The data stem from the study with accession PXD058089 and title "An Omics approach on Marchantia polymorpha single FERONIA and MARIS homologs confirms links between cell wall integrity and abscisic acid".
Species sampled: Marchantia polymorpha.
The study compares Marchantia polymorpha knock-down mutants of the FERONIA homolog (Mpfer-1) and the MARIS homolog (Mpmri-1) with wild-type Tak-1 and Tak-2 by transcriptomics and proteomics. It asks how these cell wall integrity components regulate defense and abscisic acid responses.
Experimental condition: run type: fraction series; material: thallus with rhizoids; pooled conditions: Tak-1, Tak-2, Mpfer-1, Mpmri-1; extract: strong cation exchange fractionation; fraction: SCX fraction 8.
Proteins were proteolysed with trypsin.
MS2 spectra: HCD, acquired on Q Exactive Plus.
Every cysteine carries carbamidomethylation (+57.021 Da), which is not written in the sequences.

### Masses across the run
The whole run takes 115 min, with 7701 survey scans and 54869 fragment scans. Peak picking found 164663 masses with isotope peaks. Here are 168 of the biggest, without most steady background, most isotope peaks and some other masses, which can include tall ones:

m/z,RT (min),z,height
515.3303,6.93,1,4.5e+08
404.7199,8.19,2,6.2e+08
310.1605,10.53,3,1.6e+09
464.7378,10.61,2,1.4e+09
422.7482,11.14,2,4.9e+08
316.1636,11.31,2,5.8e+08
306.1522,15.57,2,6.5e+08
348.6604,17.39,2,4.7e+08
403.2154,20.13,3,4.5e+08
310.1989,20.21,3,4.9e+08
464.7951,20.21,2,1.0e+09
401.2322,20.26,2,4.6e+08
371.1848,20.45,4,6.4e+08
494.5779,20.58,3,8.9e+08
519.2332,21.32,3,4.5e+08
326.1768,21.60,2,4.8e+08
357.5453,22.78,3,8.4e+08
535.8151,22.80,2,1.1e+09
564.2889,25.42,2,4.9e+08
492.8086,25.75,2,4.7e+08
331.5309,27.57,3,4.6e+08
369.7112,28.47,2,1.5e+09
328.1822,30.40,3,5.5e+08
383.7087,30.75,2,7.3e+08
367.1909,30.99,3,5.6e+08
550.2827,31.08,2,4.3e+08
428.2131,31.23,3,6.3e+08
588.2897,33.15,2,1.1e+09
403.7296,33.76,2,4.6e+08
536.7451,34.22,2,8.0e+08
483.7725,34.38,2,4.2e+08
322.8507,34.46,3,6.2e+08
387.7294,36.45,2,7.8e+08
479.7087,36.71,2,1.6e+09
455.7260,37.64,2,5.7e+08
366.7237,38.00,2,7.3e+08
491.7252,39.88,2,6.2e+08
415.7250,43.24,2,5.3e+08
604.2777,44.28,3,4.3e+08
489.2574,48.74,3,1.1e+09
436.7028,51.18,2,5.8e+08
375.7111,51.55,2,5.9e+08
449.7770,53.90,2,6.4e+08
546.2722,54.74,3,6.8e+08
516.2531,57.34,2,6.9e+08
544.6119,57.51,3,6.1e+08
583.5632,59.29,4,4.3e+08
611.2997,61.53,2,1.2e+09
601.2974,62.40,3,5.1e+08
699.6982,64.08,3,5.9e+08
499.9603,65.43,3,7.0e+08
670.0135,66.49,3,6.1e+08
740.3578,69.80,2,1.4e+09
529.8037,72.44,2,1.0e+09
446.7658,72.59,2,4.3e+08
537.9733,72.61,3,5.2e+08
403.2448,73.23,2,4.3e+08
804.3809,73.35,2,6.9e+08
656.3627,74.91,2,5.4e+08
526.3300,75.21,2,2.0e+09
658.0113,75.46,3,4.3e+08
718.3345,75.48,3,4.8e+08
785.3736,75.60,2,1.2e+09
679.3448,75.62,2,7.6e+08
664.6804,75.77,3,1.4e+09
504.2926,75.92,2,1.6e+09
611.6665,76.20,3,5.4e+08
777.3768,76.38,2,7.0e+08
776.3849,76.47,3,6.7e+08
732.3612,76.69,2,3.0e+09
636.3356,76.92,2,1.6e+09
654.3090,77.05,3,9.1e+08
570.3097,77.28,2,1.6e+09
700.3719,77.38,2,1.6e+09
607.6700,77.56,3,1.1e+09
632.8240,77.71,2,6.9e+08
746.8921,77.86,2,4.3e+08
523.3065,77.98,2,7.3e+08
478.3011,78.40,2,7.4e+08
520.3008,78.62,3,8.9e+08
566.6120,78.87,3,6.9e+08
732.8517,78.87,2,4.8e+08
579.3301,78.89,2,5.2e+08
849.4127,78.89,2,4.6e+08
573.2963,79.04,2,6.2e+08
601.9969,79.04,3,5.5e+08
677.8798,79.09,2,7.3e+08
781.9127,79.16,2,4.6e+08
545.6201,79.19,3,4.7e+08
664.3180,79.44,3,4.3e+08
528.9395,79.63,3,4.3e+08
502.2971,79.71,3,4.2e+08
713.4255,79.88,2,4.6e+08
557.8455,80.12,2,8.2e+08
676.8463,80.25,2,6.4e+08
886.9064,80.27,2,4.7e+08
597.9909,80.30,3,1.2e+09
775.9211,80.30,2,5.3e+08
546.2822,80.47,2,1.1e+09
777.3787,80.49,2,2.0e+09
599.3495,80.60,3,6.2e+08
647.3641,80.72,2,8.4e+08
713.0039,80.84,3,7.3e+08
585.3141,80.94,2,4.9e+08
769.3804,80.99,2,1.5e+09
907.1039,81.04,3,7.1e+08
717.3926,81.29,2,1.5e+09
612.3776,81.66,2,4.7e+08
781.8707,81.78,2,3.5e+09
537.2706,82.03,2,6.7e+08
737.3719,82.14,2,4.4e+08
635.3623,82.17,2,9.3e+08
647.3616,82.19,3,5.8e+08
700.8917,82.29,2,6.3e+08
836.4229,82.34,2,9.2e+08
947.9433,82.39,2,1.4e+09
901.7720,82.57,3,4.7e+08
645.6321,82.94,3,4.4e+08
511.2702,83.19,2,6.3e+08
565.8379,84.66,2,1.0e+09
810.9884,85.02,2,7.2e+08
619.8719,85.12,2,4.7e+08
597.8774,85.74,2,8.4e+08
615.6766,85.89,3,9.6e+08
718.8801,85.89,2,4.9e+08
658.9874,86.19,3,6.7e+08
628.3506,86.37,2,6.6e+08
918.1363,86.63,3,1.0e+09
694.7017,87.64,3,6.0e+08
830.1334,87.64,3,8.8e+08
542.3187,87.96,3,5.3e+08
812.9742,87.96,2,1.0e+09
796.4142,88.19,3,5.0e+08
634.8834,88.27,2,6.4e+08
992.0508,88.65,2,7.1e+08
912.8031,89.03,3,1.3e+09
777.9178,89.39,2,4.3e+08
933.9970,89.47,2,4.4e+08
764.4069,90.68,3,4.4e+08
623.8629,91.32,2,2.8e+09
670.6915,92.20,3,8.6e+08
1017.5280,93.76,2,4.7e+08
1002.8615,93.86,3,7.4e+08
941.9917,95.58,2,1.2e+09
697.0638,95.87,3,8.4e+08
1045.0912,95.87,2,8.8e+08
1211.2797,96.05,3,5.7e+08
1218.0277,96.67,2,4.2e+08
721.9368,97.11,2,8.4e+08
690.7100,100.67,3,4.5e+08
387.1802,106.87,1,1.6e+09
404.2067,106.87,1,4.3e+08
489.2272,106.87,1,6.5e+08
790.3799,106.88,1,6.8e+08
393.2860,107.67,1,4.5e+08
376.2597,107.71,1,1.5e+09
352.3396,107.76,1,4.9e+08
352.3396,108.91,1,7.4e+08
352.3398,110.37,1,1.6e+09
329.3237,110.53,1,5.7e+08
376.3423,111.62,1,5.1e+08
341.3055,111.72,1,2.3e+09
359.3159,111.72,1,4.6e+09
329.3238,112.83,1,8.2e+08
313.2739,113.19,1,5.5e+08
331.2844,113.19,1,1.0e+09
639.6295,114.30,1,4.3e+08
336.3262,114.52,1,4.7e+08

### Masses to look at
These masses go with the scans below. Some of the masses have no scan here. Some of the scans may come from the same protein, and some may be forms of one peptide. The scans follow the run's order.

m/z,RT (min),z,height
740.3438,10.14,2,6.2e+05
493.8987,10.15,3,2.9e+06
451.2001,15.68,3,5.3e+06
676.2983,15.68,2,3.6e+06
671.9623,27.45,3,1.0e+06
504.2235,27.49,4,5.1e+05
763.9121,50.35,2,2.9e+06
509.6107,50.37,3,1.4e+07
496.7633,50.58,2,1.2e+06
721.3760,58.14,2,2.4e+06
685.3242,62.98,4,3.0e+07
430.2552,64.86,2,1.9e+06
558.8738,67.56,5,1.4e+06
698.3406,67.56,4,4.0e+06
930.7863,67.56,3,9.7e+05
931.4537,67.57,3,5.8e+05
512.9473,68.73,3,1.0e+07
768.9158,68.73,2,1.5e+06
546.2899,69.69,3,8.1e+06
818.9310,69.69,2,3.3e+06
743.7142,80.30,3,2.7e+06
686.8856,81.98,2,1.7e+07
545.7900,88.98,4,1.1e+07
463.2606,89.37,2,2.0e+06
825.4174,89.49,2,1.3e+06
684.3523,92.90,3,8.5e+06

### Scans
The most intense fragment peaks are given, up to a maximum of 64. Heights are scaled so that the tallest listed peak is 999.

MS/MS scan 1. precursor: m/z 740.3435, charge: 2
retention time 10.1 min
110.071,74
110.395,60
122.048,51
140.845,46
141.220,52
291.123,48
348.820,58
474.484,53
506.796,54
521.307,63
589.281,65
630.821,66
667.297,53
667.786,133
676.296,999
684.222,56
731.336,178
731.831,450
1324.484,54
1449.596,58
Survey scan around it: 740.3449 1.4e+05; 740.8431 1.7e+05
What each peak is:
- 667.297: b11 2+
- 676.296: b5
- 731.336: precursor-H2O 2+
- 731.831: precursor-NH3 2+
Proposed sequence: RFEENEEGGERK, probability 0.60; alternatively another sequence or form, probability 0.40
Source protein: HTH La-type RNA-binding domain-containing protein (Mp_1g04820, A0AAF6ALK2), if the peptide is right

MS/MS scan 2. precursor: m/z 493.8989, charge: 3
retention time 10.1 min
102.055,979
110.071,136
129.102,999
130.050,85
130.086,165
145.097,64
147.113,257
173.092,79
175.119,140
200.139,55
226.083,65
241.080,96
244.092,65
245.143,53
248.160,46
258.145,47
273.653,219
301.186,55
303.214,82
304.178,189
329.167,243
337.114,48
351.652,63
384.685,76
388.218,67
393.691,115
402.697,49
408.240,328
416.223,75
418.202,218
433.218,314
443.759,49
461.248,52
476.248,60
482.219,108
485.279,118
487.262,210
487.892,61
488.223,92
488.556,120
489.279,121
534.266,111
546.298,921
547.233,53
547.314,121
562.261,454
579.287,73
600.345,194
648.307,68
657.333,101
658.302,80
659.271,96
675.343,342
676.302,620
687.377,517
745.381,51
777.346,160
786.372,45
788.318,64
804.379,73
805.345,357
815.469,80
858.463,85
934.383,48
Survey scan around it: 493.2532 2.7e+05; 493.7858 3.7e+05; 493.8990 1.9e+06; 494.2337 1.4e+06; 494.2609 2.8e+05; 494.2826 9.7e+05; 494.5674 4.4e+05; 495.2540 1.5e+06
What each peak is:
- 102.055: immonium E
- 129.102: y1-H2O
- 130.086: y1-NH3
- 147.113: y1
- 226.083: internal EN-H2O
- 244.092: internal EN
- 245.143: y4 2+
- 273.653: y5 2+
- 303.214: y2
- 304.178: b2
- 329.167: y6-H2O 2+
- 393.691: y7-H2O 2+
- 402.697: y7 2+
- 433.218: b3
- 487.892: precursor-H2O 3+
- 488.223: precursor-NH3 3+
- 488.556: precursor-NH3 3+ 13C
- 489.279: y4
- 534.266: a4
- 546.298: y5
- 562.261: b4
- 648.307: a5
- 657.333: y6-H2O
- 659.271: b5-NH3
- 675.343: y6
- 676.302: b5
- 777.346: a6
- 786.372: y7-H2O
- 788.318: b6-NH3
- 804.379: y7
- 805.345: b6
- 934.383: b7
Proposed sequence: RFEENEEGGERK, probability 0.99
Source protein: HTH La-type RNA-binding domain-containing protein (Mp_1g04820, A0AAF6ALK2)

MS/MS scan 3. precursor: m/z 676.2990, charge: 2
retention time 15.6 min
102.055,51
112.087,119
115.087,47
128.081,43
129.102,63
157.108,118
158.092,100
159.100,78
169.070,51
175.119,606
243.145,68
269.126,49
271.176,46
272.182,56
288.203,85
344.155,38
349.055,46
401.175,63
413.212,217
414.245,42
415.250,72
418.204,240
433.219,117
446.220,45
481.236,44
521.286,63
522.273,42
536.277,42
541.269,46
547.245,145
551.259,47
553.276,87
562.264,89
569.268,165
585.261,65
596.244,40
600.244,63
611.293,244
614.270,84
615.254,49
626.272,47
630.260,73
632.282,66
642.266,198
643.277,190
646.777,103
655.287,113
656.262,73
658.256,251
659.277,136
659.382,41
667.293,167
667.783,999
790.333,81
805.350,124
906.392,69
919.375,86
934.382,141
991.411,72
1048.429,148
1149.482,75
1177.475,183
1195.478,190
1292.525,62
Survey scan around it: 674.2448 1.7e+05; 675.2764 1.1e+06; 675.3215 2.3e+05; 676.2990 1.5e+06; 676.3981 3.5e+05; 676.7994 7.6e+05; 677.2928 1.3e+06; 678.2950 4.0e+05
Compared with scan 2, this peptide measures about 128.09 Da lighter. Recurring here: scan 2's b3, b4, b6 and b7. Shifted by that mass: that scan's y2 to 175.119 (y1 here), y5 to 418.204 (y4 here), y6 to 547.245 (y5 here).
What each peak is:
- 102.055: immonium E
- 112.087: immonium R-NH3
- 157.108: y1-H2O
- 158.092: y1-NH3
- 175.119: y1
- 344.155: y3-NH3
- 401.175: y4-NH3
- 418.204: y4
- 433.219: b3
- 547.245: y5
- 562.264: b4
- 659.277: b5-NH3
- 667.293: precursor-H2O 2+
- 667.783: precursor-NH3 2+
- 790.333: y7
- 805.350: b6
- 906.392: a7
- 919.375: y8
- 934.382: b7
- 991.411: b8
- 1048.429: b9
- 1149.482: a10
- 1177.475: b10
- 1195.478: y10
Proposed sequence: RFEENEEGGER, probability 0.99
Source protein: HTH La-type RNA-binding domain-containing protein (Mp_1g04820, A0AAF6ALK2)

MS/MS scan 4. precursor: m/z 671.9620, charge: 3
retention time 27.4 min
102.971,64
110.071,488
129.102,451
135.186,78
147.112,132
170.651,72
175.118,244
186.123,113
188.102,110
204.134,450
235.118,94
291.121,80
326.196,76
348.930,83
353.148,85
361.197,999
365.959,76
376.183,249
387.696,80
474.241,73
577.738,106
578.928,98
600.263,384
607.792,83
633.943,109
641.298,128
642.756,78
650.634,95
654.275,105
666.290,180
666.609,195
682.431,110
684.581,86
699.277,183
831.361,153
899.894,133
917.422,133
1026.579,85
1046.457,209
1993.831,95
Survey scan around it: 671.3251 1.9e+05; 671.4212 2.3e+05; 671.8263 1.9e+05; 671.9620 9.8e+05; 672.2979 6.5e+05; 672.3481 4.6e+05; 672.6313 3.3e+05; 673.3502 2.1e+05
What each peak is:
- 110.071: immonium H
- 129.102: y1-H2O
- 147.112: y1
- 186.123: y2-H2O
- 188.102: a2
- 204.134: y2
- 376.183: y4
- 577.738: b10 2+
- 600.263: y16 3+
- 633.943: y17 3+
- 666.290: precursor-NH3 3+
- 699.277: b12 2+
- 831.361: b7
- 899.894: y16 2+
- 917.422: y9
- 1046.457: y10
Proposed sequence: NTHAM[Oxidation]YPHEGENLQGDGK, probability 0.99
Source protein: Vacuolar protein sorting-associated protein 62 (AXG93_1104s1160, A0A176WL82)

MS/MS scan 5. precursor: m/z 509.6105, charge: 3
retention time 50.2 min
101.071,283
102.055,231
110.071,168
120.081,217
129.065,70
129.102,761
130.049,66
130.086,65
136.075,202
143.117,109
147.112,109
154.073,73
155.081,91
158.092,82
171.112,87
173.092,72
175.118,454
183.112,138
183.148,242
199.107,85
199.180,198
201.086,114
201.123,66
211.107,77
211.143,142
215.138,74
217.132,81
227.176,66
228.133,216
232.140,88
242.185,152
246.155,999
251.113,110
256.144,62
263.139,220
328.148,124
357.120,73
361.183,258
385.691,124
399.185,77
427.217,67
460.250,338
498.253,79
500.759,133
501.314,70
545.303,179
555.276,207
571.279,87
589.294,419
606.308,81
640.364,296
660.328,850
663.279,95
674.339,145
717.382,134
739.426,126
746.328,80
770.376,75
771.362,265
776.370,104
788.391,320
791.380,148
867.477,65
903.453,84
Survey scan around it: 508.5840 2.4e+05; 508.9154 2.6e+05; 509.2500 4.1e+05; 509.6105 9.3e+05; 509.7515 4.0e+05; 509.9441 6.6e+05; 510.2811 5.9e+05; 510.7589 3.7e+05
What each peak is:
- 101.071: immonium Q
- 102.055: immonium E
- 158.092: y1-NH3
- 171.112: internal PT-CO
- 173.092: internal AE-CO
- 175.118: y1
- 199.107: internal PT
- 201.086: internal AE
- 228.133: internal VQ
- 242.185: b2
- 246.155: y2
- 328.148: internal PTE
- 361.183: y3
- 385.691: y7-H2O 2+
- 399.185: internal APTE
- 427.217: internal PTEV
- 460.250: y4
- 555.276: internal PTEVQ
- 571.279: y5-H2O
- 589.294: y5
- 640.364: b6
- 660.328: y6
- 739.426: b7
- 770.376: y7-H2O
- 771.362: y7-NH3
- 788.391: y7
Proposed sequence: LKAPTEVQAEVDAR, probability 0.99
Source protein: HTH La-type RNA-binding domain-containing protein (Mp_1g04820, A0AAF6ALK2)

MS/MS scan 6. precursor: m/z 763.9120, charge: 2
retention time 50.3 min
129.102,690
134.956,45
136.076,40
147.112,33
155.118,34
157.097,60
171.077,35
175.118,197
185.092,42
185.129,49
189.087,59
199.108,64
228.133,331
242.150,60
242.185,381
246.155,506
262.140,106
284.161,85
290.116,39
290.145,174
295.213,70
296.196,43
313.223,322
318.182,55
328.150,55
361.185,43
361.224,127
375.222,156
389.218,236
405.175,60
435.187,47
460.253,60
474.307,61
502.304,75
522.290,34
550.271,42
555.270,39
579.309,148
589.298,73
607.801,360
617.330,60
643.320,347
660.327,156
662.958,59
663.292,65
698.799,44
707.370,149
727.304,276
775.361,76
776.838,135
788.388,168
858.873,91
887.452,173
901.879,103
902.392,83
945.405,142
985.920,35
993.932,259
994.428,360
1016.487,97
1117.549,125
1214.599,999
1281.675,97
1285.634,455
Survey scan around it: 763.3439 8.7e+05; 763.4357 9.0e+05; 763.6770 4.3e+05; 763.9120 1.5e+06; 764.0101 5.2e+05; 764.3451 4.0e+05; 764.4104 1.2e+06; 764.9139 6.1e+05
The same neutral mass as scan 5, at another charge and at about the same time. Recurring here: that scan's b2, y1, y2, y3, y4, y5, y6 and y7.
What each peak is:
- 175.118: y1
- 199.108: internal PT
- 228.133: internal VQ
- 242.185: b2
- 246.155: y2
- 295.213: b3-H2O
- 296.196: b3-NH3
- 313.223: b3
- 328.150: internal PTE
- 361.185: y3
- 460.253: y4
- 550.271: y10-H2O 2+
- 589.298: y5
- 607.801: y11 2+
- 643.320: y12 2+
- 660.327: y6
- 707.370: y13 2+
- 788.388: y7
- 887.452: y8
- 1016.487: y9
- 1117.549: y10
- 1214.599: y11
- 1281.675: b12
- 1285.634: y12
Proposed sequence: LKAPTEVQAEVDAR, probability 0.99
Source protein: HTH La-type RNA-binding domain-containing protein (Mp_1g04820, A0AAF6ALK2)

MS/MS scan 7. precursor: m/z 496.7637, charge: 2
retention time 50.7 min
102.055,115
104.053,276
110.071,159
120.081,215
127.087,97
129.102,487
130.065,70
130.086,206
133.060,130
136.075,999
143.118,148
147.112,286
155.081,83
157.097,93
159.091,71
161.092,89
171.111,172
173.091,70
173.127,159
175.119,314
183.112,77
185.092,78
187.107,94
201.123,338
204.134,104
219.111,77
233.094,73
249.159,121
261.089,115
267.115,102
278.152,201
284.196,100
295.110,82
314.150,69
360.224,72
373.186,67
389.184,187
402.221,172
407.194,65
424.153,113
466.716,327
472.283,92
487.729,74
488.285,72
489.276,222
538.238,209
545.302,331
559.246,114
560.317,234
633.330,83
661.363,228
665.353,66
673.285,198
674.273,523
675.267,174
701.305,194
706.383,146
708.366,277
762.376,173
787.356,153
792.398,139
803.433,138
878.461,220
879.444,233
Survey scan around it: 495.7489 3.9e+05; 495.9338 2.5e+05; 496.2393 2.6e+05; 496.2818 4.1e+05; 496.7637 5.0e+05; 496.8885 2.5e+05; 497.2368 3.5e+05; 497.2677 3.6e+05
What each peak is:
- 104.053: immonium M
- 173.127: a2
- 175.119: y1
- 183.112: b2-H2O
- 201.123: b2
- 314.150: b3-H2O
- 489.276: y5
- 560.317: y6
- 661.363: y7
- 792.398: y8
- 879.444: y9
Proposed sequence: LSMTAGLSGR, probability 0.99
Source protein: Uncharacterized protein (AXG93_2018s1510, A0A176WDJ8)

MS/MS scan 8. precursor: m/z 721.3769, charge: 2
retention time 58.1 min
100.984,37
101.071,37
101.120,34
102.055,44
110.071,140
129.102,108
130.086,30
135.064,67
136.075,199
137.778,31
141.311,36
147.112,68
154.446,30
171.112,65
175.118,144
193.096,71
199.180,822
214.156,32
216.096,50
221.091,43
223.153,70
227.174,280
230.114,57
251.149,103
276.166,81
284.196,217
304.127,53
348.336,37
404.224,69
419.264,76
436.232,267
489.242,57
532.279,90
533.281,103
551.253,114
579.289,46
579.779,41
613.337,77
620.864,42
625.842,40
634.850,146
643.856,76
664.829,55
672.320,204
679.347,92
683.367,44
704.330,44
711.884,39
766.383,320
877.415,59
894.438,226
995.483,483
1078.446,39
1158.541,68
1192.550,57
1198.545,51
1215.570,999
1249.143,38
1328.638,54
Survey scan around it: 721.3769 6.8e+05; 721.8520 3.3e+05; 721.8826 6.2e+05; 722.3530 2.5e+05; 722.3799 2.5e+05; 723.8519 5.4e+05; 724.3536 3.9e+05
What each peak is:
- 101.071: immonium Q
- 136.075: immonium Y
- 171.112: internal IG
- 175.118: y1
- 193.096: internal GY-CO
- 199.180: a2
- 216.096: internal QS
- 221.091: internal GY
- 227.174: b2
- 230.114: internal TQ
- 276.166: y2
- 284.196: b3
- 404.224: y3
- 489.242: y8-H2O 2+
- 532.279: y4
- 579.779: y9 2+
- 664.829: y11 2+
- 679.347: y5
- 766.383: y6
- 877.415: y7-NH3
- 894.438: y7
- 995.483: y8
- 1158.541: y9
- 1198.545: y10-NH3
- 1215.570: y10
- 1328.638: y11
Proposed sequence: IIGYTQSFQQTR, probability 0.99
Source protein: Uncharacterized protein (AXG93_4347s1020, A0A176WNI7)

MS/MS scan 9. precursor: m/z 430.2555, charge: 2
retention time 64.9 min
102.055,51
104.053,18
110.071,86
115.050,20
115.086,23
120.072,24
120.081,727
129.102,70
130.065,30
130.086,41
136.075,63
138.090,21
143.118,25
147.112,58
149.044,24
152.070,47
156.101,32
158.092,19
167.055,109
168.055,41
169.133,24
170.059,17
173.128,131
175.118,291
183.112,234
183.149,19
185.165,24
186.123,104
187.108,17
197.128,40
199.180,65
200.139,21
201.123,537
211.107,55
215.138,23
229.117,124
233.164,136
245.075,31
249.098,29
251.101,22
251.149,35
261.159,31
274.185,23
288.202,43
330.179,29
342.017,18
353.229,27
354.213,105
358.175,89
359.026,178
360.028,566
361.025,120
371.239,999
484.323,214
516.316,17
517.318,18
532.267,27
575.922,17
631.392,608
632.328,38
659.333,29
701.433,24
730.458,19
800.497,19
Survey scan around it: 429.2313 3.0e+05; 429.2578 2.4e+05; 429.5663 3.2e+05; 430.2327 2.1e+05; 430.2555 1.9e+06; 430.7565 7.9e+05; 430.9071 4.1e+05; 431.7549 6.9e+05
What each peak is:
- 102.055: a1
- 120.081: immonium F
- 158.092: y1-NH3
- 169.133: internal PV-CO
- 175.118: y1
- 197.128: internal PV
- 201.123: a2
- 211.107: b2-H2O
- 229.117: b2
- 233.164: internal FL-CO
- 261.159: internal FL
- 274.185: y2
- 353.229: y3-H2O
- 354.213: y3-NH3
- 358.175: b3-H2O
- 371.239: y3
- 484.323: y4
- 631.392: y5
- 730.458: y6
Proposed sequence: EVFLPVR, probability 0.99
Source protein: Vacuolar protein sorting-associated protein 62 (AXG93_1104s1160, A0A176WL82)

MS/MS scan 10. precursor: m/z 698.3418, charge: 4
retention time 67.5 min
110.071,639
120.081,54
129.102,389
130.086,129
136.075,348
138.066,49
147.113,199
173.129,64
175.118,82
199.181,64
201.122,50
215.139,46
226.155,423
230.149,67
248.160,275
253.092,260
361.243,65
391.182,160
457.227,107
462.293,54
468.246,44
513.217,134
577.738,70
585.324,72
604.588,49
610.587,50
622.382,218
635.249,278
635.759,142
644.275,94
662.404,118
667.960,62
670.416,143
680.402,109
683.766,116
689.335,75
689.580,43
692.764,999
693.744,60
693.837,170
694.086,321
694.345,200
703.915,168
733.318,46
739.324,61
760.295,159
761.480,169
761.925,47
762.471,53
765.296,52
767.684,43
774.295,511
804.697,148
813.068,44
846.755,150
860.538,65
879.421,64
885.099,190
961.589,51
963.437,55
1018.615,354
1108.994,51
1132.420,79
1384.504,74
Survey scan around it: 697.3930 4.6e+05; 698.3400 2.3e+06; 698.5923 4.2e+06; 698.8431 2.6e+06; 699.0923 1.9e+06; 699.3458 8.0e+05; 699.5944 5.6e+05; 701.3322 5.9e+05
What each peak is:
- 110.071: immonium H
- 129.102: y1-H2O
- 130.086: y1-NH3
- 136.075: immonium Y
- 147.113: y1
- 173.129: internal TV-CO
- 201.122: internal TV
- 215.139: internal LT
- 226.155: internal PK
- 230.149: y2-H2O
- 248.160: y2
- 253.092: b2
- 361.243: y3
- 391.182: b7 2+
- 462.293: y4
- 513.217: b9 2+
- 577.738: b10 2+
- 610.587: b16 3+
- 622.382: y12 2+
- 635.249: b11 2+
- 644.275: b17 3+
- 662.404: y6
- 683.766: b12-H2O 2+
- 692.764: b12 2+
- 693.837: precursor-H2O 4+
- 694.086: precursor-NH3 4+
- 703.915: y13 2+
- 739.324: b20 3+
- 761.480: y7
- 765.296: b13-H2O 2+
- 774.295: b13 2+
- 813.068: y22 3+
- 846.755: y23 3+
- 860.538: y8
- 885.099: y24 3+
- 961.589: y9
- 1018.615: y10
- 1384.504: b12
Proposed sequence: HDTGRVDEDEDDYPKGTVVSLTLTK, probability 0.99
Source protein: HTH La-type RNA-binding domain-containing protein (Mp_1g04820, A0AAF6ALK2)

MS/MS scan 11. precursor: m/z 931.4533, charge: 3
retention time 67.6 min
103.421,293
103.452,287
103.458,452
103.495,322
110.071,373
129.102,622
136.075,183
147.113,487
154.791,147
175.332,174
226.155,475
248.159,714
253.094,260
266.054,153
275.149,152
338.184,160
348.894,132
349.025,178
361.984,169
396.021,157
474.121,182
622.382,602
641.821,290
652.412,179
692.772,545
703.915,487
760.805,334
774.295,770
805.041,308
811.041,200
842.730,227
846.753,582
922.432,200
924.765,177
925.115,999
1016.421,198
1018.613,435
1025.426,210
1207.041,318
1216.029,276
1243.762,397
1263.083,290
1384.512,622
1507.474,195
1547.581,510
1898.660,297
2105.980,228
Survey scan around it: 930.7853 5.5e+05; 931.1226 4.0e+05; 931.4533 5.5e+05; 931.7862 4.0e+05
What each peak is:
- 110.071: immonium H
- 129.102: y1-H2O
- 136.075: immonium Y
- 147.113: y1
- 226.155: internal PK
- 248.159: y2
- 253.094: b2
- 622.382: y12 2+
- 692.772: b12 2+
- 703.915: y13 2+
- 774.295: b13 2+
- 846.753: y23 3+
- 925.115: precursor-NH3 3+
- 1018.613: y10
- 1025.426: b9
- 1207.041: b22-NH3 2+
- 1243.762: y12
- 1263.083: b23-H2O 2+
- 1384.512: b12
- 1547.581: b13
Proposed sequence: HDTGRVDEDEDDYPKGTVVSLTLTK via the M+2 peak, probability 0.90
Source protein: HTH La-type RNA-binding domain-containing protein (Mp_1g04820, A0AAF6ALK2)

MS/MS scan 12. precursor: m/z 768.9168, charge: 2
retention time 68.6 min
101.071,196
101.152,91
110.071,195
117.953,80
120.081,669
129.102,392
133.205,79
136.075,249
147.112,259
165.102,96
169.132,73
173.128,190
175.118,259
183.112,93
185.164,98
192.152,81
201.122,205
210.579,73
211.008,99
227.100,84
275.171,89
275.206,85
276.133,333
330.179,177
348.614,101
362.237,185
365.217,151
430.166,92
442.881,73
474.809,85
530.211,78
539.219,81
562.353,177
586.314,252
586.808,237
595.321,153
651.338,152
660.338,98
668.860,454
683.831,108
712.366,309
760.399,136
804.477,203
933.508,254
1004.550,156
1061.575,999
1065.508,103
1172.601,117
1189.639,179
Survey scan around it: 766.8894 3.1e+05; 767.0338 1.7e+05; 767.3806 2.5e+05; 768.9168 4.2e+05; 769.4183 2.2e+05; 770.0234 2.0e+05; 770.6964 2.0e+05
What each peak is:
- 101.071: immonium Q
- 120.081: immonium F
- 129.102: y1-H2O
- 147.112: y1
- 173.128: a2
- 183.112: b2-H2O
- 201.122: b2
- 275.206: y2
- 276.133: internal FQ
- 330.179: b3-H2O
- 362.237: y3
- 562.353: y5
- 586.314: y11-H2O 2+
- 586.808: y11-NH3 2+
- 595.321: y11 2+
- 660.338: y12-NH3 2+
- 668.860: y12 2+
- 712.366: y13 2+
- 760.399: precursor-NH3 2+
- 804.477: y7
- 1004.550: y9
- 1061.575: y10
- 1172.601: y11-NH3
- 1189.639: y11
Proposed sequence: LSFQGAELESISKK, probability 0.99
Source protein: HTH La-type RNA-binding domain-containing protein (Mp_1g04820, A0AAF6ALK2)

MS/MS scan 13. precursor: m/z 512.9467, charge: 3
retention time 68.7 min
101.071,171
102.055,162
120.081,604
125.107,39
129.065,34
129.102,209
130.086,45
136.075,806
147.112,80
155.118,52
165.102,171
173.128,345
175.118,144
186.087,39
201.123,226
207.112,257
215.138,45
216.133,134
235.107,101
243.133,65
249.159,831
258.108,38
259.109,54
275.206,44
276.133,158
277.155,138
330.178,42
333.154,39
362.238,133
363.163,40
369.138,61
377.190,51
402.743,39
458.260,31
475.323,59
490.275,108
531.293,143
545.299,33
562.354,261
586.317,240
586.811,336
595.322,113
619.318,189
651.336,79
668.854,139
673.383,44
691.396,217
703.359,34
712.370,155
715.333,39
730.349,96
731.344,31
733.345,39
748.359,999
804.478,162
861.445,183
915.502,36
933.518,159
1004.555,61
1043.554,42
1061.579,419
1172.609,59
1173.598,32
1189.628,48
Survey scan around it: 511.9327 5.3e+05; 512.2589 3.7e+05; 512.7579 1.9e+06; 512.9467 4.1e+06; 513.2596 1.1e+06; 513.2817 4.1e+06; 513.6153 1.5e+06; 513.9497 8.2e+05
The same neutral mass as scan 12, in a different charge state and at about the same time. Recurring here: scan 12's y5, y7, y9, y10, y11, y11 2+, y12 2+ and y13 2+.
What each peak is:
- 101.071: immonium Q
- 102.055: immonium E
- 120.081: immonium F
- 129.065: internal GA
- 129.102: y1-H2O
- 130.086: y1-NH3
- 147.112: y1
- 173.128: a2
- 186.087: internal QG
- 201.123: b2
- 207.112: internal SF-CO
- 215.138: internal EL-CO
- 216.133: internal SK
- 235.107: internal SF
- 243.133: internal EL
- 258.108: internal GAE
- 275.206: y2
- 276.133: internal FQ
- 330.178: b3-H2O
- 333.154: internal FQG
- 362.238: y3
- 363.163: internal SFQ
- 402.743: y7 2+
- 458.260: y8-H2O 2+
- 475.323: y4
- 531.293: y10 2+
- 562.354: y5
- 586.317: y11-H2O 2+
- 586.811: y11-NH3 2+
- 595.322: y11 2+
- 668.854: y12 2+
- 673.383: y6-H2O
- 691.396: y6
- 703.359: y13-H2O 2+
- 712.370: y13 2+
- 715.333: b7-H2O
- 733.345: b7
- 804.478: y7
- 915.502: y8-H2O
- 933.518: y8
- 1004.555: y9
- 1061.579: y10
- 1172.609: y11-NH3
- 1189.628: y11
Proposed sequence: LSFQGAELESISKK, probability 0.99
Source protein: HTH La-type RNA-binding domain-containing protein (Mp_1g04820, A0AAF6ALK2)

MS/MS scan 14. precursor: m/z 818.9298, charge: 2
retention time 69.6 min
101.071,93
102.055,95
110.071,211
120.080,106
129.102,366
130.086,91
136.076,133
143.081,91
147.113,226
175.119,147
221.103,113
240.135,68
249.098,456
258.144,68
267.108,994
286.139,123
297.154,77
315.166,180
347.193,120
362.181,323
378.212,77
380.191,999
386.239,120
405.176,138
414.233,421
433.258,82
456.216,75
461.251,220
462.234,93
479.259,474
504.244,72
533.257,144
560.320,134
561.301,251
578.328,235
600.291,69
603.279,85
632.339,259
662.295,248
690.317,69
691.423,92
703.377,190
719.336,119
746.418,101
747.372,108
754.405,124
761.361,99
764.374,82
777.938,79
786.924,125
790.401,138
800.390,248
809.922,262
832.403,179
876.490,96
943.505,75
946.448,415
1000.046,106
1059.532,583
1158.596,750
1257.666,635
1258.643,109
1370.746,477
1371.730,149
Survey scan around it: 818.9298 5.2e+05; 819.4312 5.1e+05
What each peak is:
- 102.055: a1
- 110.071: immonium H
- 129.102: y1-H2O
- 130.086: y1-NH3
- 147.113: y1
- 249.098: b2-H2O
- 258.144: y2-H2O
- 267.108: b2
- 286.139: internal VEG
- 347.193: y3
- 362.181: b3-H2O
- 380.191: b3
- 461.251: b4-H2O
- 479.259: b4
- 533.257: y5
- 560.320: b5-H2O
- 578.328: b5
- 662.295: y6
- 754.405: y14 2+
- 761.361: y7
- 809.922: precursor-H2O 2+
- 832.403: y8
- 876.490: b8
- 946.448: y9
- 1059.532: y10
- 1158.596: y11
- 1257.666: y12
- 1370.746: y13
Proposed sequence: EHLVVLNAVEGEAEK, probability 0.99
Source protein: HTH La-type RNA-binding domain-containing protein (Mp_1g04820, A0AAF6ALK2)

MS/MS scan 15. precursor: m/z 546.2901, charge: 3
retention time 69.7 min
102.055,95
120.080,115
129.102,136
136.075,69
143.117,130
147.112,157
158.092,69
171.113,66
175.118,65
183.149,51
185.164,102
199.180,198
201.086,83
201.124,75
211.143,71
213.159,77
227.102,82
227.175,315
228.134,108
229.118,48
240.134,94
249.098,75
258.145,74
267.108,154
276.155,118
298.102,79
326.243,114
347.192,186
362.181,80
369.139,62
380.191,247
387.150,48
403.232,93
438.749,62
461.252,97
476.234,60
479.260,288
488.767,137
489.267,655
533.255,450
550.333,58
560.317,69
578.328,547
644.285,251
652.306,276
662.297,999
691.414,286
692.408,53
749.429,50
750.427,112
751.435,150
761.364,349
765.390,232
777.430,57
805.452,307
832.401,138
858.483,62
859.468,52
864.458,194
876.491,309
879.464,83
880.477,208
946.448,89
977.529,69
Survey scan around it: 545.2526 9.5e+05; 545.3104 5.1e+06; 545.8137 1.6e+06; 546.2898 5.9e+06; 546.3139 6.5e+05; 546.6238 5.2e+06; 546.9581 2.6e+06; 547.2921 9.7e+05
The same neutral mass as scan 14, at another charge and at about the same time. Shared peaks include that scan's b8, y1, y3, y5, y6, y7, y8 and y9.
What each peak is:
- 102.055: a1
- 129.102: y1-H2O
- 143.117: internal AV-CO
- 147.112: y1
- 171.113: internal AV
- 185.164: internal LV-CO
- 201.086: internal EA
- 201.124: internal VE-CO
- 213.159: internal LV
- 228.134: internal LN
- 229.118: internal VE
- 240.134: b4 2+
- 249.098: b2-H2O
- 258.145: y2-H2O
- 267.108: b2
- 276.155: y2
- 347.192: y3
- 362.181: b3-H2O
- 380.191: b3
- 387.150: internal EGEA
- 403.232: b7 2+
- 438.749: b8 2+
- 461.252: b4-H2O
- 476.234: y4
- 479.260: b4
- 533.255: y5
- 550.333: a5
- 560.317: b5-H2O
- 578.328: b5
- 644.285: y6-H2O
- 662.297: y6
- 691.414: b6
- 761.364: y7
- 805.452: b7
- 832.401: y8
- 858.483: b8-H2O
- 859.468: b8-NH3
- 876.491: b8
- 946.448: y9
Proposed sequence: EHLVVLNAVEGEAEK, probability 0.99
Source protein: HTH La-type RNA-binding domain-containing protein (Mp_1g04820, A0AAF6ALK2)

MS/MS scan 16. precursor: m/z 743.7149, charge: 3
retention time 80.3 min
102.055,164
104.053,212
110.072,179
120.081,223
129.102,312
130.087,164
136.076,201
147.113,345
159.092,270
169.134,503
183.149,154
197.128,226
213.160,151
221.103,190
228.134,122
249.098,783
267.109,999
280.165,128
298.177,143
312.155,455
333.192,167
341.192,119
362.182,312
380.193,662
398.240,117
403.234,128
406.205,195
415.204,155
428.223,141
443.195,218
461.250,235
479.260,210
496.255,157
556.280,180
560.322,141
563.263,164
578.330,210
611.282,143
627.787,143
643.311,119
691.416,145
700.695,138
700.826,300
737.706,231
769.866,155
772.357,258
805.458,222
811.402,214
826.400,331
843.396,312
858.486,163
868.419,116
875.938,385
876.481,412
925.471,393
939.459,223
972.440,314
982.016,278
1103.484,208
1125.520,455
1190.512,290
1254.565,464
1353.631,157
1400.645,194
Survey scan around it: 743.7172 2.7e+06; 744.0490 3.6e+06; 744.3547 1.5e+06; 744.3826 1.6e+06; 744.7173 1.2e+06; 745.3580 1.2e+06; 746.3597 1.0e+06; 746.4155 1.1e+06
Compared with scan 15, this peptide measures about 592.27 Da heavier. Shared peaks include that scan's b2, b3, b4, b5, b6, b7, b7 2+ and y1. Shifted by that mass: scan 15's y2 to 868.419 (y6 here), y3 to 939.459 (y7 here), y5 to 1125.520 (y9 here), y6 to 1254.565 (y10 here), y7 to 1353.631 (y11 here).
What each peak is:
- 102.055: a1
- 110.072: immonium H
- 129.102: y1-H2O
- 130.087: y1-NH3
- 136.076: immonium Y
- 147.113: y1
- 159.092: immonium W
- 213.160: internal LV
- 228.134: internal LN
- 249.098: b2-H2O
- 267.109: b2
- 333.192: y2
- 362.182: b3-H2O
- 380.193: b3
- 398.240: internal VLNA
- 403.234: b7 2+
- 461.250: b4-H2O
- 479.260: b4
- 496.255: y3
- 560.322: b5-H2O
- 563.263: y9 2+
- 578.330: b5
- 611.282: y4
- 627.787: y10 2+
- 691.416: b6
- 700.695: y18 3+
- 737.706: precursor-H2O 3+
- 769.866: y13 2+
- 805.458: b7
- 826.400: y14 2+
- 858.486: b8-H2O
- 868.419: y6
- 875.938: y15 2+
- 925.471: y16 2+
- 939.459: y7
- 982.016: y17 2+
- 1125.520: y9
- 1254.565: y10
- 1353.631: y11
Proposed sequence: EHLVVLNAVEGEAEKDYWK, probability 0.99
Source protein: HTH La-type RNA-binding domain-containing protein (Mp_1g04820, A0AAF6ALK2)

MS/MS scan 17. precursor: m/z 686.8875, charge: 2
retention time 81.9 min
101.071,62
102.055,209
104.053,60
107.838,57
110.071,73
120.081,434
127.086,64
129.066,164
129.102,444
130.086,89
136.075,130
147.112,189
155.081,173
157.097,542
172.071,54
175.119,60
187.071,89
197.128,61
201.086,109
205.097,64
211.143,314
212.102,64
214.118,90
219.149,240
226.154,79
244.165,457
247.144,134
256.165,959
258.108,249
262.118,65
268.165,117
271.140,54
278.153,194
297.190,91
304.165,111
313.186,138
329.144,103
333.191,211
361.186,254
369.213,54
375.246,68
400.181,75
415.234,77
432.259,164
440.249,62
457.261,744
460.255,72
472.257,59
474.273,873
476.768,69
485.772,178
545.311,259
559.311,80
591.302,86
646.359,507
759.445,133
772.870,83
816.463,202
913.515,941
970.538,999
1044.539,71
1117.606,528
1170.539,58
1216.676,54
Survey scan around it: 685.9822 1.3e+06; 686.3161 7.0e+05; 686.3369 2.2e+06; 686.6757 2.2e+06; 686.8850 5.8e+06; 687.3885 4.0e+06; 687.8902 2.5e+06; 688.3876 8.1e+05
What each peak is:
- 104.053: immonium M
- 120.081: immonium F
- 127.086: internal GP-CO
- 129.102: a2
- 130.086: y1-NH3
- 147.112: y1
- 155.081: internal GP
- 157.097: b2
- 197.128: internal PV
- 205.097: internal FG
- 212.102: internal GPG
- 219.149: internal VF-CO
- 247.144: internal VF
- 256.165: b3
- 268.165: internal PGL
- 278.153: y2
- 304.165: internal VFG
- 369.213: internal PGLT
- 432.259: a5
- 440.249: internal PGLTA
- 457.261: y9 2+
- 460.255: b5
- 474.273: y4
- 476.768: y10-H2O 2+
- 485.772: y10 2+
- 545.311: y5
- 559.311: y11 2+
- 646.359: y6
- 759.445: y7
- 816.463: y8
- 913.515: y9
- 970.538: y10
- 1117.606: y11
- 1216.676: y12
Proposed sequence: GVVFGPGLTAPVMK, probability 0.99
Source protein: Uncharacterized protein (AXG93_2145s1290, A0A176VYH4)

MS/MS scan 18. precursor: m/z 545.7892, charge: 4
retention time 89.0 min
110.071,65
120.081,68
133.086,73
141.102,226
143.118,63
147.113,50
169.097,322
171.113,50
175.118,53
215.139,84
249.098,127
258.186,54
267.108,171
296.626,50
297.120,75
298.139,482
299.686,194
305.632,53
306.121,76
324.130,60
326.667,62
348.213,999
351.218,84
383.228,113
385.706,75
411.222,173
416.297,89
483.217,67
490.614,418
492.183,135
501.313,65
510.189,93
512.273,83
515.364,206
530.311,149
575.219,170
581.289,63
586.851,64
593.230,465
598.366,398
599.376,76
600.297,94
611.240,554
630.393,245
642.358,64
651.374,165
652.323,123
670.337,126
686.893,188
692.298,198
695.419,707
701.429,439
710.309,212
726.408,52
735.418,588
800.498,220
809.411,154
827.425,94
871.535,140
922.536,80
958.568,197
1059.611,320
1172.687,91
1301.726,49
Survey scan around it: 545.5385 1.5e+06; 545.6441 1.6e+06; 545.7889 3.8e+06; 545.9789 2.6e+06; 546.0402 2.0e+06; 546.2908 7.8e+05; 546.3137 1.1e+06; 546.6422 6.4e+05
What each peak is:
- 110.071: immonium H
- 141.102: internal PA-CO
- 143.118: internal AV-CO
- 147.113: y1
- 169.097: internal PA
- 171.113: internal AV
- 215.139: internal IT
- 249.098: b2-H2O
- 258.186: y4 2+
- 267.108: b2
- 297.120: b6-H2O 2+
- 298.139: internal PAE
- 306.121: b6 2+
- 324.130: b3
- 351.218: y6 2+
- 411.222: internal PAEI
- 416.297: y3
- 490.614: y14 3+
- 492.183: b5-H2O
- 510.189: b5
- 512.273: internal PAEIT
- 515.364: y4
- 530.311: y10 2+
- 586.851: y11 2+
- 593.230: b6-H2O
- 611.240: b6
- 630.393: y5
- 651.374: y12 2+
- 686.893: y13 2+
- 692.298: b7-H2O
- 701.429: y6
- 710.309: b7
- 726.408: y14-H2O 2+
- 735.418: y14 2+
- 800.498: y7
- 871.535: y8
- 958.568: y9
- 1059.611: y10
- 1172.687: y11
- 1301.726: y12
Proposed sequence: EHGADTVPAEITSAVADVLRK via the M+1 peak, probability 0.99
Source protein: HTH La-type RNA-binding domain-containing protein (Mp_1g04820, A0AAF6ALK2)

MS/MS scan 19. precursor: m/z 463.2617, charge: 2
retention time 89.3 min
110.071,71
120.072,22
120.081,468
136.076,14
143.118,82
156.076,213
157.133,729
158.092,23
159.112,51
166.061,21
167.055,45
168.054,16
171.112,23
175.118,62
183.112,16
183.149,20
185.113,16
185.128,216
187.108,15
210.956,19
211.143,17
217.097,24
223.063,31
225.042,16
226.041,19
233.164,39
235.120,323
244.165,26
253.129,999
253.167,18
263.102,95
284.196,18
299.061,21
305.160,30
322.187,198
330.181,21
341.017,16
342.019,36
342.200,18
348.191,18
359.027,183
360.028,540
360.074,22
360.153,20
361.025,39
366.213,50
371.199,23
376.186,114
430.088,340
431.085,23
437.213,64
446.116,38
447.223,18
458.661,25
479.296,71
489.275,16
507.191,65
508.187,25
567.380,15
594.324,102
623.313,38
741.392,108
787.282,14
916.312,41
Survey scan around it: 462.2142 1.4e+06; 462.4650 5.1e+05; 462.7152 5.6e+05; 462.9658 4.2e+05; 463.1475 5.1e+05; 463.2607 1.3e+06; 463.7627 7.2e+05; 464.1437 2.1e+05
What each peak is:
- 110.071: immonium H
- 120.081: immonium F
- 156.076: y1
- 157.133: a2
- 183.149: internal LP-CO
- 185.128: b2
- 211.143: internal LP
- 235.120: y2-H2O
- 253.129: y2
- 263.102: internal FD
- 342.200: internal DLL
- 366.213: y3
- 371.199: y6 2+
- 376.186: internal LFD
- 447.223: b4
- 479.296: y4
- 594.324: y5
- 741.392: y6
Proposed sequence: ALFDLLPH, probability 0.99
Source protein: Pyrophosphate--fructose 6-phosphate 1-phosphotransferase subunit beta (PFP-BETA, A0A176W3Q8)

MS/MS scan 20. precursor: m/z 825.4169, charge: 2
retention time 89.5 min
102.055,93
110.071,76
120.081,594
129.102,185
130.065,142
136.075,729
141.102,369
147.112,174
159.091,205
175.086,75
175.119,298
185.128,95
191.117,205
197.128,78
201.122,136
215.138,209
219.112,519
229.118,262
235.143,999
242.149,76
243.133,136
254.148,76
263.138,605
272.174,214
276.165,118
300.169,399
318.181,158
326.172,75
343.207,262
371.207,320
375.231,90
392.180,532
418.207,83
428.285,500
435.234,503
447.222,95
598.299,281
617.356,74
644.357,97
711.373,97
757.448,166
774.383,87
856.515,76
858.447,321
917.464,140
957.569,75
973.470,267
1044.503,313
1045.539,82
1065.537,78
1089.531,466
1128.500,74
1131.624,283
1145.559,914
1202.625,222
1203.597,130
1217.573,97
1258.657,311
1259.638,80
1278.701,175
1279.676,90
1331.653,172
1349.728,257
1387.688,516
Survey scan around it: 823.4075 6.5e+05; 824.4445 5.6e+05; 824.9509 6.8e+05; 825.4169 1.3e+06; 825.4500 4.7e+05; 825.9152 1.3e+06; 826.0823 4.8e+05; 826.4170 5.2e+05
What each peak is:
- 102.055: immonium E
- 120.081: immonium F
- 136.075: immonium Y
- 175.119: y1
- 197.128: internal IT-H2O
- 201.122: internal VE-CO
- 215.138: internal IT
- 229.118: internal VE
- 235.143: a2
- 243.133: internal EI
- 263.138: b2
- 392.180: b3
- 418.207: y3-NH3
- 435.234: y3
- 447.222: internal ADFL
- 598.299: y4
- 711.373: y5
- 858.447: y6
- 973.470: y7
- 1044.503: y8
- 1145.559: y9
- 1258.657: y10
- 1387.688: y11
Proposed sequence: YVEITADFLYPYR, probability 0.99
Source protein: Pyrophosphate--fructose 6-phosphate 1-phosphotransferase subunit beta (PFP-BETA, A0A176W3Q8)

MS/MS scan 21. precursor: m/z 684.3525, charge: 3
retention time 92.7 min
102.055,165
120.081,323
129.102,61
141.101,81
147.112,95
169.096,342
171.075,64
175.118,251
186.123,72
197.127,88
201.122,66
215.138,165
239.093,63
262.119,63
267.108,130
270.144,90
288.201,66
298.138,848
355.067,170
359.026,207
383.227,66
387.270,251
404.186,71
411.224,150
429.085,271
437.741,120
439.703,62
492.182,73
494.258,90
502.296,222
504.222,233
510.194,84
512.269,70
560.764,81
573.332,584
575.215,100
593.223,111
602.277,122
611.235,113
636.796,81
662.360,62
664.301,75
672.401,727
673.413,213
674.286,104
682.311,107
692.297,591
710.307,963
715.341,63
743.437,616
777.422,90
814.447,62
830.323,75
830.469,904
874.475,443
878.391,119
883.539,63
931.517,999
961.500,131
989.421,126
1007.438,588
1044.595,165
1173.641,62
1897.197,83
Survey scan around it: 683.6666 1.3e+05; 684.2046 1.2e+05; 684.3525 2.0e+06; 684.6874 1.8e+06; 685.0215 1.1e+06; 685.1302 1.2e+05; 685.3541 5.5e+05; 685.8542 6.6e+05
What each peak is:
- 102.055: a1
- 141.101: internal PA-CO
- 169.096: internal PA
- 175.118: y1
- 197.127: internal VP
- 201.122: internal TV
- 215.138: internal IT
- 267.108: b2
- 288.201: y2
- 298.138: internal PAE
- 387.270: y3
- 404.186: b8 2+
- 411.224: internal PAEI
- 439.703: b9 2+
- 492.182: b5-H2O
- 502.296: y4
- 504.222: b10 2+
- 510.194: b5
- 512.269: internal PAEIT
- 560.764: b11 2+
- 573.332: y5
- 593.223: b6-H2O
- 602.277: b12-H2O 2+
- 611.235: b6
- 662.360: y13-H2O 2+
- 672.401: y6
- 682.311: a7
- 692.297: b7-H2O
- 710.307: b7
- 743.437: y7
- 830.469: y8
- 878.391: b9
- 931.517: y9
- 961.500: y19 2+
- 989.421: b10-H2O
- 1007.438: b10
- 1044.595: y10
- 1173.641: y11
Proposed sequence: EHGADTVPAEITSAVADVLR, probability 0.99
Source protein: HTH La-type RNA-binding domain-containing protein (Mp_1g04820, A0AAF6ALK2)

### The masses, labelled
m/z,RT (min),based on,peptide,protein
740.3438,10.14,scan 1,RFEENEEGGERK (uncertain),"HTH La-type RNA-binding domain-containing protein (A0AAF6ALK2), if the peptide is right"
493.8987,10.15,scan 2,RFEENEEGGERK,HTH La-type RNA-binding domain-containing protein (A0AAF6ALK2)
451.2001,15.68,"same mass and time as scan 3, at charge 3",RFEENEEGGER,HTH La-type RNA-binding domain-containing protein (A0AAF6ALK2)
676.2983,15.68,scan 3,RFEENEEGGER,HTH La-type RNA-binding domain-containing protein (A0AAF6ALK2)
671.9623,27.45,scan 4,NTHAM[Oxidation]YPHEGENLQGDGK,Vacuolar protein sorting-associated protein 62 (A0A176WL82)
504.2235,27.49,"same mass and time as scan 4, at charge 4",NTHAM[Oxidation]YPHEGENLQGDGK,Vacuolar protein sorting-associated protein 62 (A0A176WL82)
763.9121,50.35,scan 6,LKAPTEVQAEVDAR,HTH La-type RNA-binding domain-containing protein (A0AAF6ALK2)
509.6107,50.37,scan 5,LKAPTEVQAEVDAR,HTH La-type RNA-binding domain-containing protein (A0AAF6ALK2)
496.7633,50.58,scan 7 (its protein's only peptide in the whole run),LSMTAGLSGR,Uncharacterized protein (A0A176WDJ8) (rests on one peptide)
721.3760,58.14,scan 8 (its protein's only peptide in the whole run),IIGYTQSFQQTR,Uncharacterized protein (A0A176WNI7) (rests on one peptide)
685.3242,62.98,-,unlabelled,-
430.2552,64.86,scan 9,EVFLPVR,Vacuolar protein sorting-associated protein 62 (A0A176WL82)
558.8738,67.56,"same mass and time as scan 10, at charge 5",HDTGRVDEDEDDYPKGTVVSLTLTK,HTH La-type RNA-binding domain-containing protein (A0AAF6ALK2)
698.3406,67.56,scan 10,HDTGRVDEDEDDYPKGTVVSLTLTK,HTH La-type RNA-binding domain-containing protein (A0AAF6ALK2)
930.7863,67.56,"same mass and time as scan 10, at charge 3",HDTGRVDEDEDDYPKGTVVSLTLTK,HTH La-type RNA-binding domain-containing protein (A0AAF6ALK2)
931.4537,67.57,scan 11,HDTGRVDEDEDDYPKGTVVSLTLTK via the M+2 peak,HTH La-type RNA-binding domain-containing protein (A0AAF6ALK2)
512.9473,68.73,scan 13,LSFQGAELESISKK,HTH La-type RNA-binding domain-containing protein (A0AAF6ALK2)
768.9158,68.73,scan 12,LSFQGAELESISKK,HTH La-type RNA-binding domain-containing protein (A0AAF6ALK2)
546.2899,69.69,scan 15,EHLVVLNAVEGEAEK,HTH La-type RNA-binding domain-containing protein (A0AAF6ALK2)
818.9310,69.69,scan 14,EHLVVLNAVEGEAEK,HTH La-type RNA-binding domain-containing protein (A0AAF6ALK2)
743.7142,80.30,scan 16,EHLVVLNAVEGEAEKDYWK,HTH La-type RNA-binding domain-containing protein (A0AAF6ALK2)
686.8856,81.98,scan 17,GVVFGPGLTAPVMK,Uncharacterized protein (A0A176VYH4)
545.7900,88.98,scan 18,EHGADTVPAEITSAVADVLRK via the M+1 peak,HTH La-type RNA-binding domain-containing protein (A0AAF6ALK2)
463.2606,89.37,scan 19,ALFDLLPH,PFP-BETA
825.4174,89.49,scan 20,YVEITADFLYPYR,PFP-BETA
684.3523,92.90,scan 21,EHGADTVPAEITSAVADVLR,HTH La-type RNA-binding domain-containing protein (A0AAF6ALK2)

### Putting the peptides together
- Scans 2, 3, 5, 6, 10, 11, 12, 13, 14, 15, 16, 18 and 21: 9 peptides of HTH La-type RNA-binding domain-containing protein (Mp_1g04820, A0AAF6ALK2). These scans cover residues 64-84, 103-116, 178-191, 213-237, 329-347 and 406-417 of its 422 residues. Scan 1 may belong here too.
- Scans 4 and 9: 2 peptides of Vacuolar protein sorting-associated protein 62 (AXG93_1104s1160, A0A176WL82). These scans cover residues 345-351 and 553-570 of its 694 residues.
- Scans 19 and 20: 2 peptides of Pyrophosphate--fructose 6-phosphate 1-phosphotransferase subunit beta (PFP-BETA, A0A176W3Q8). These scans cover residues 142-154 and 373-380 of its 565 residues.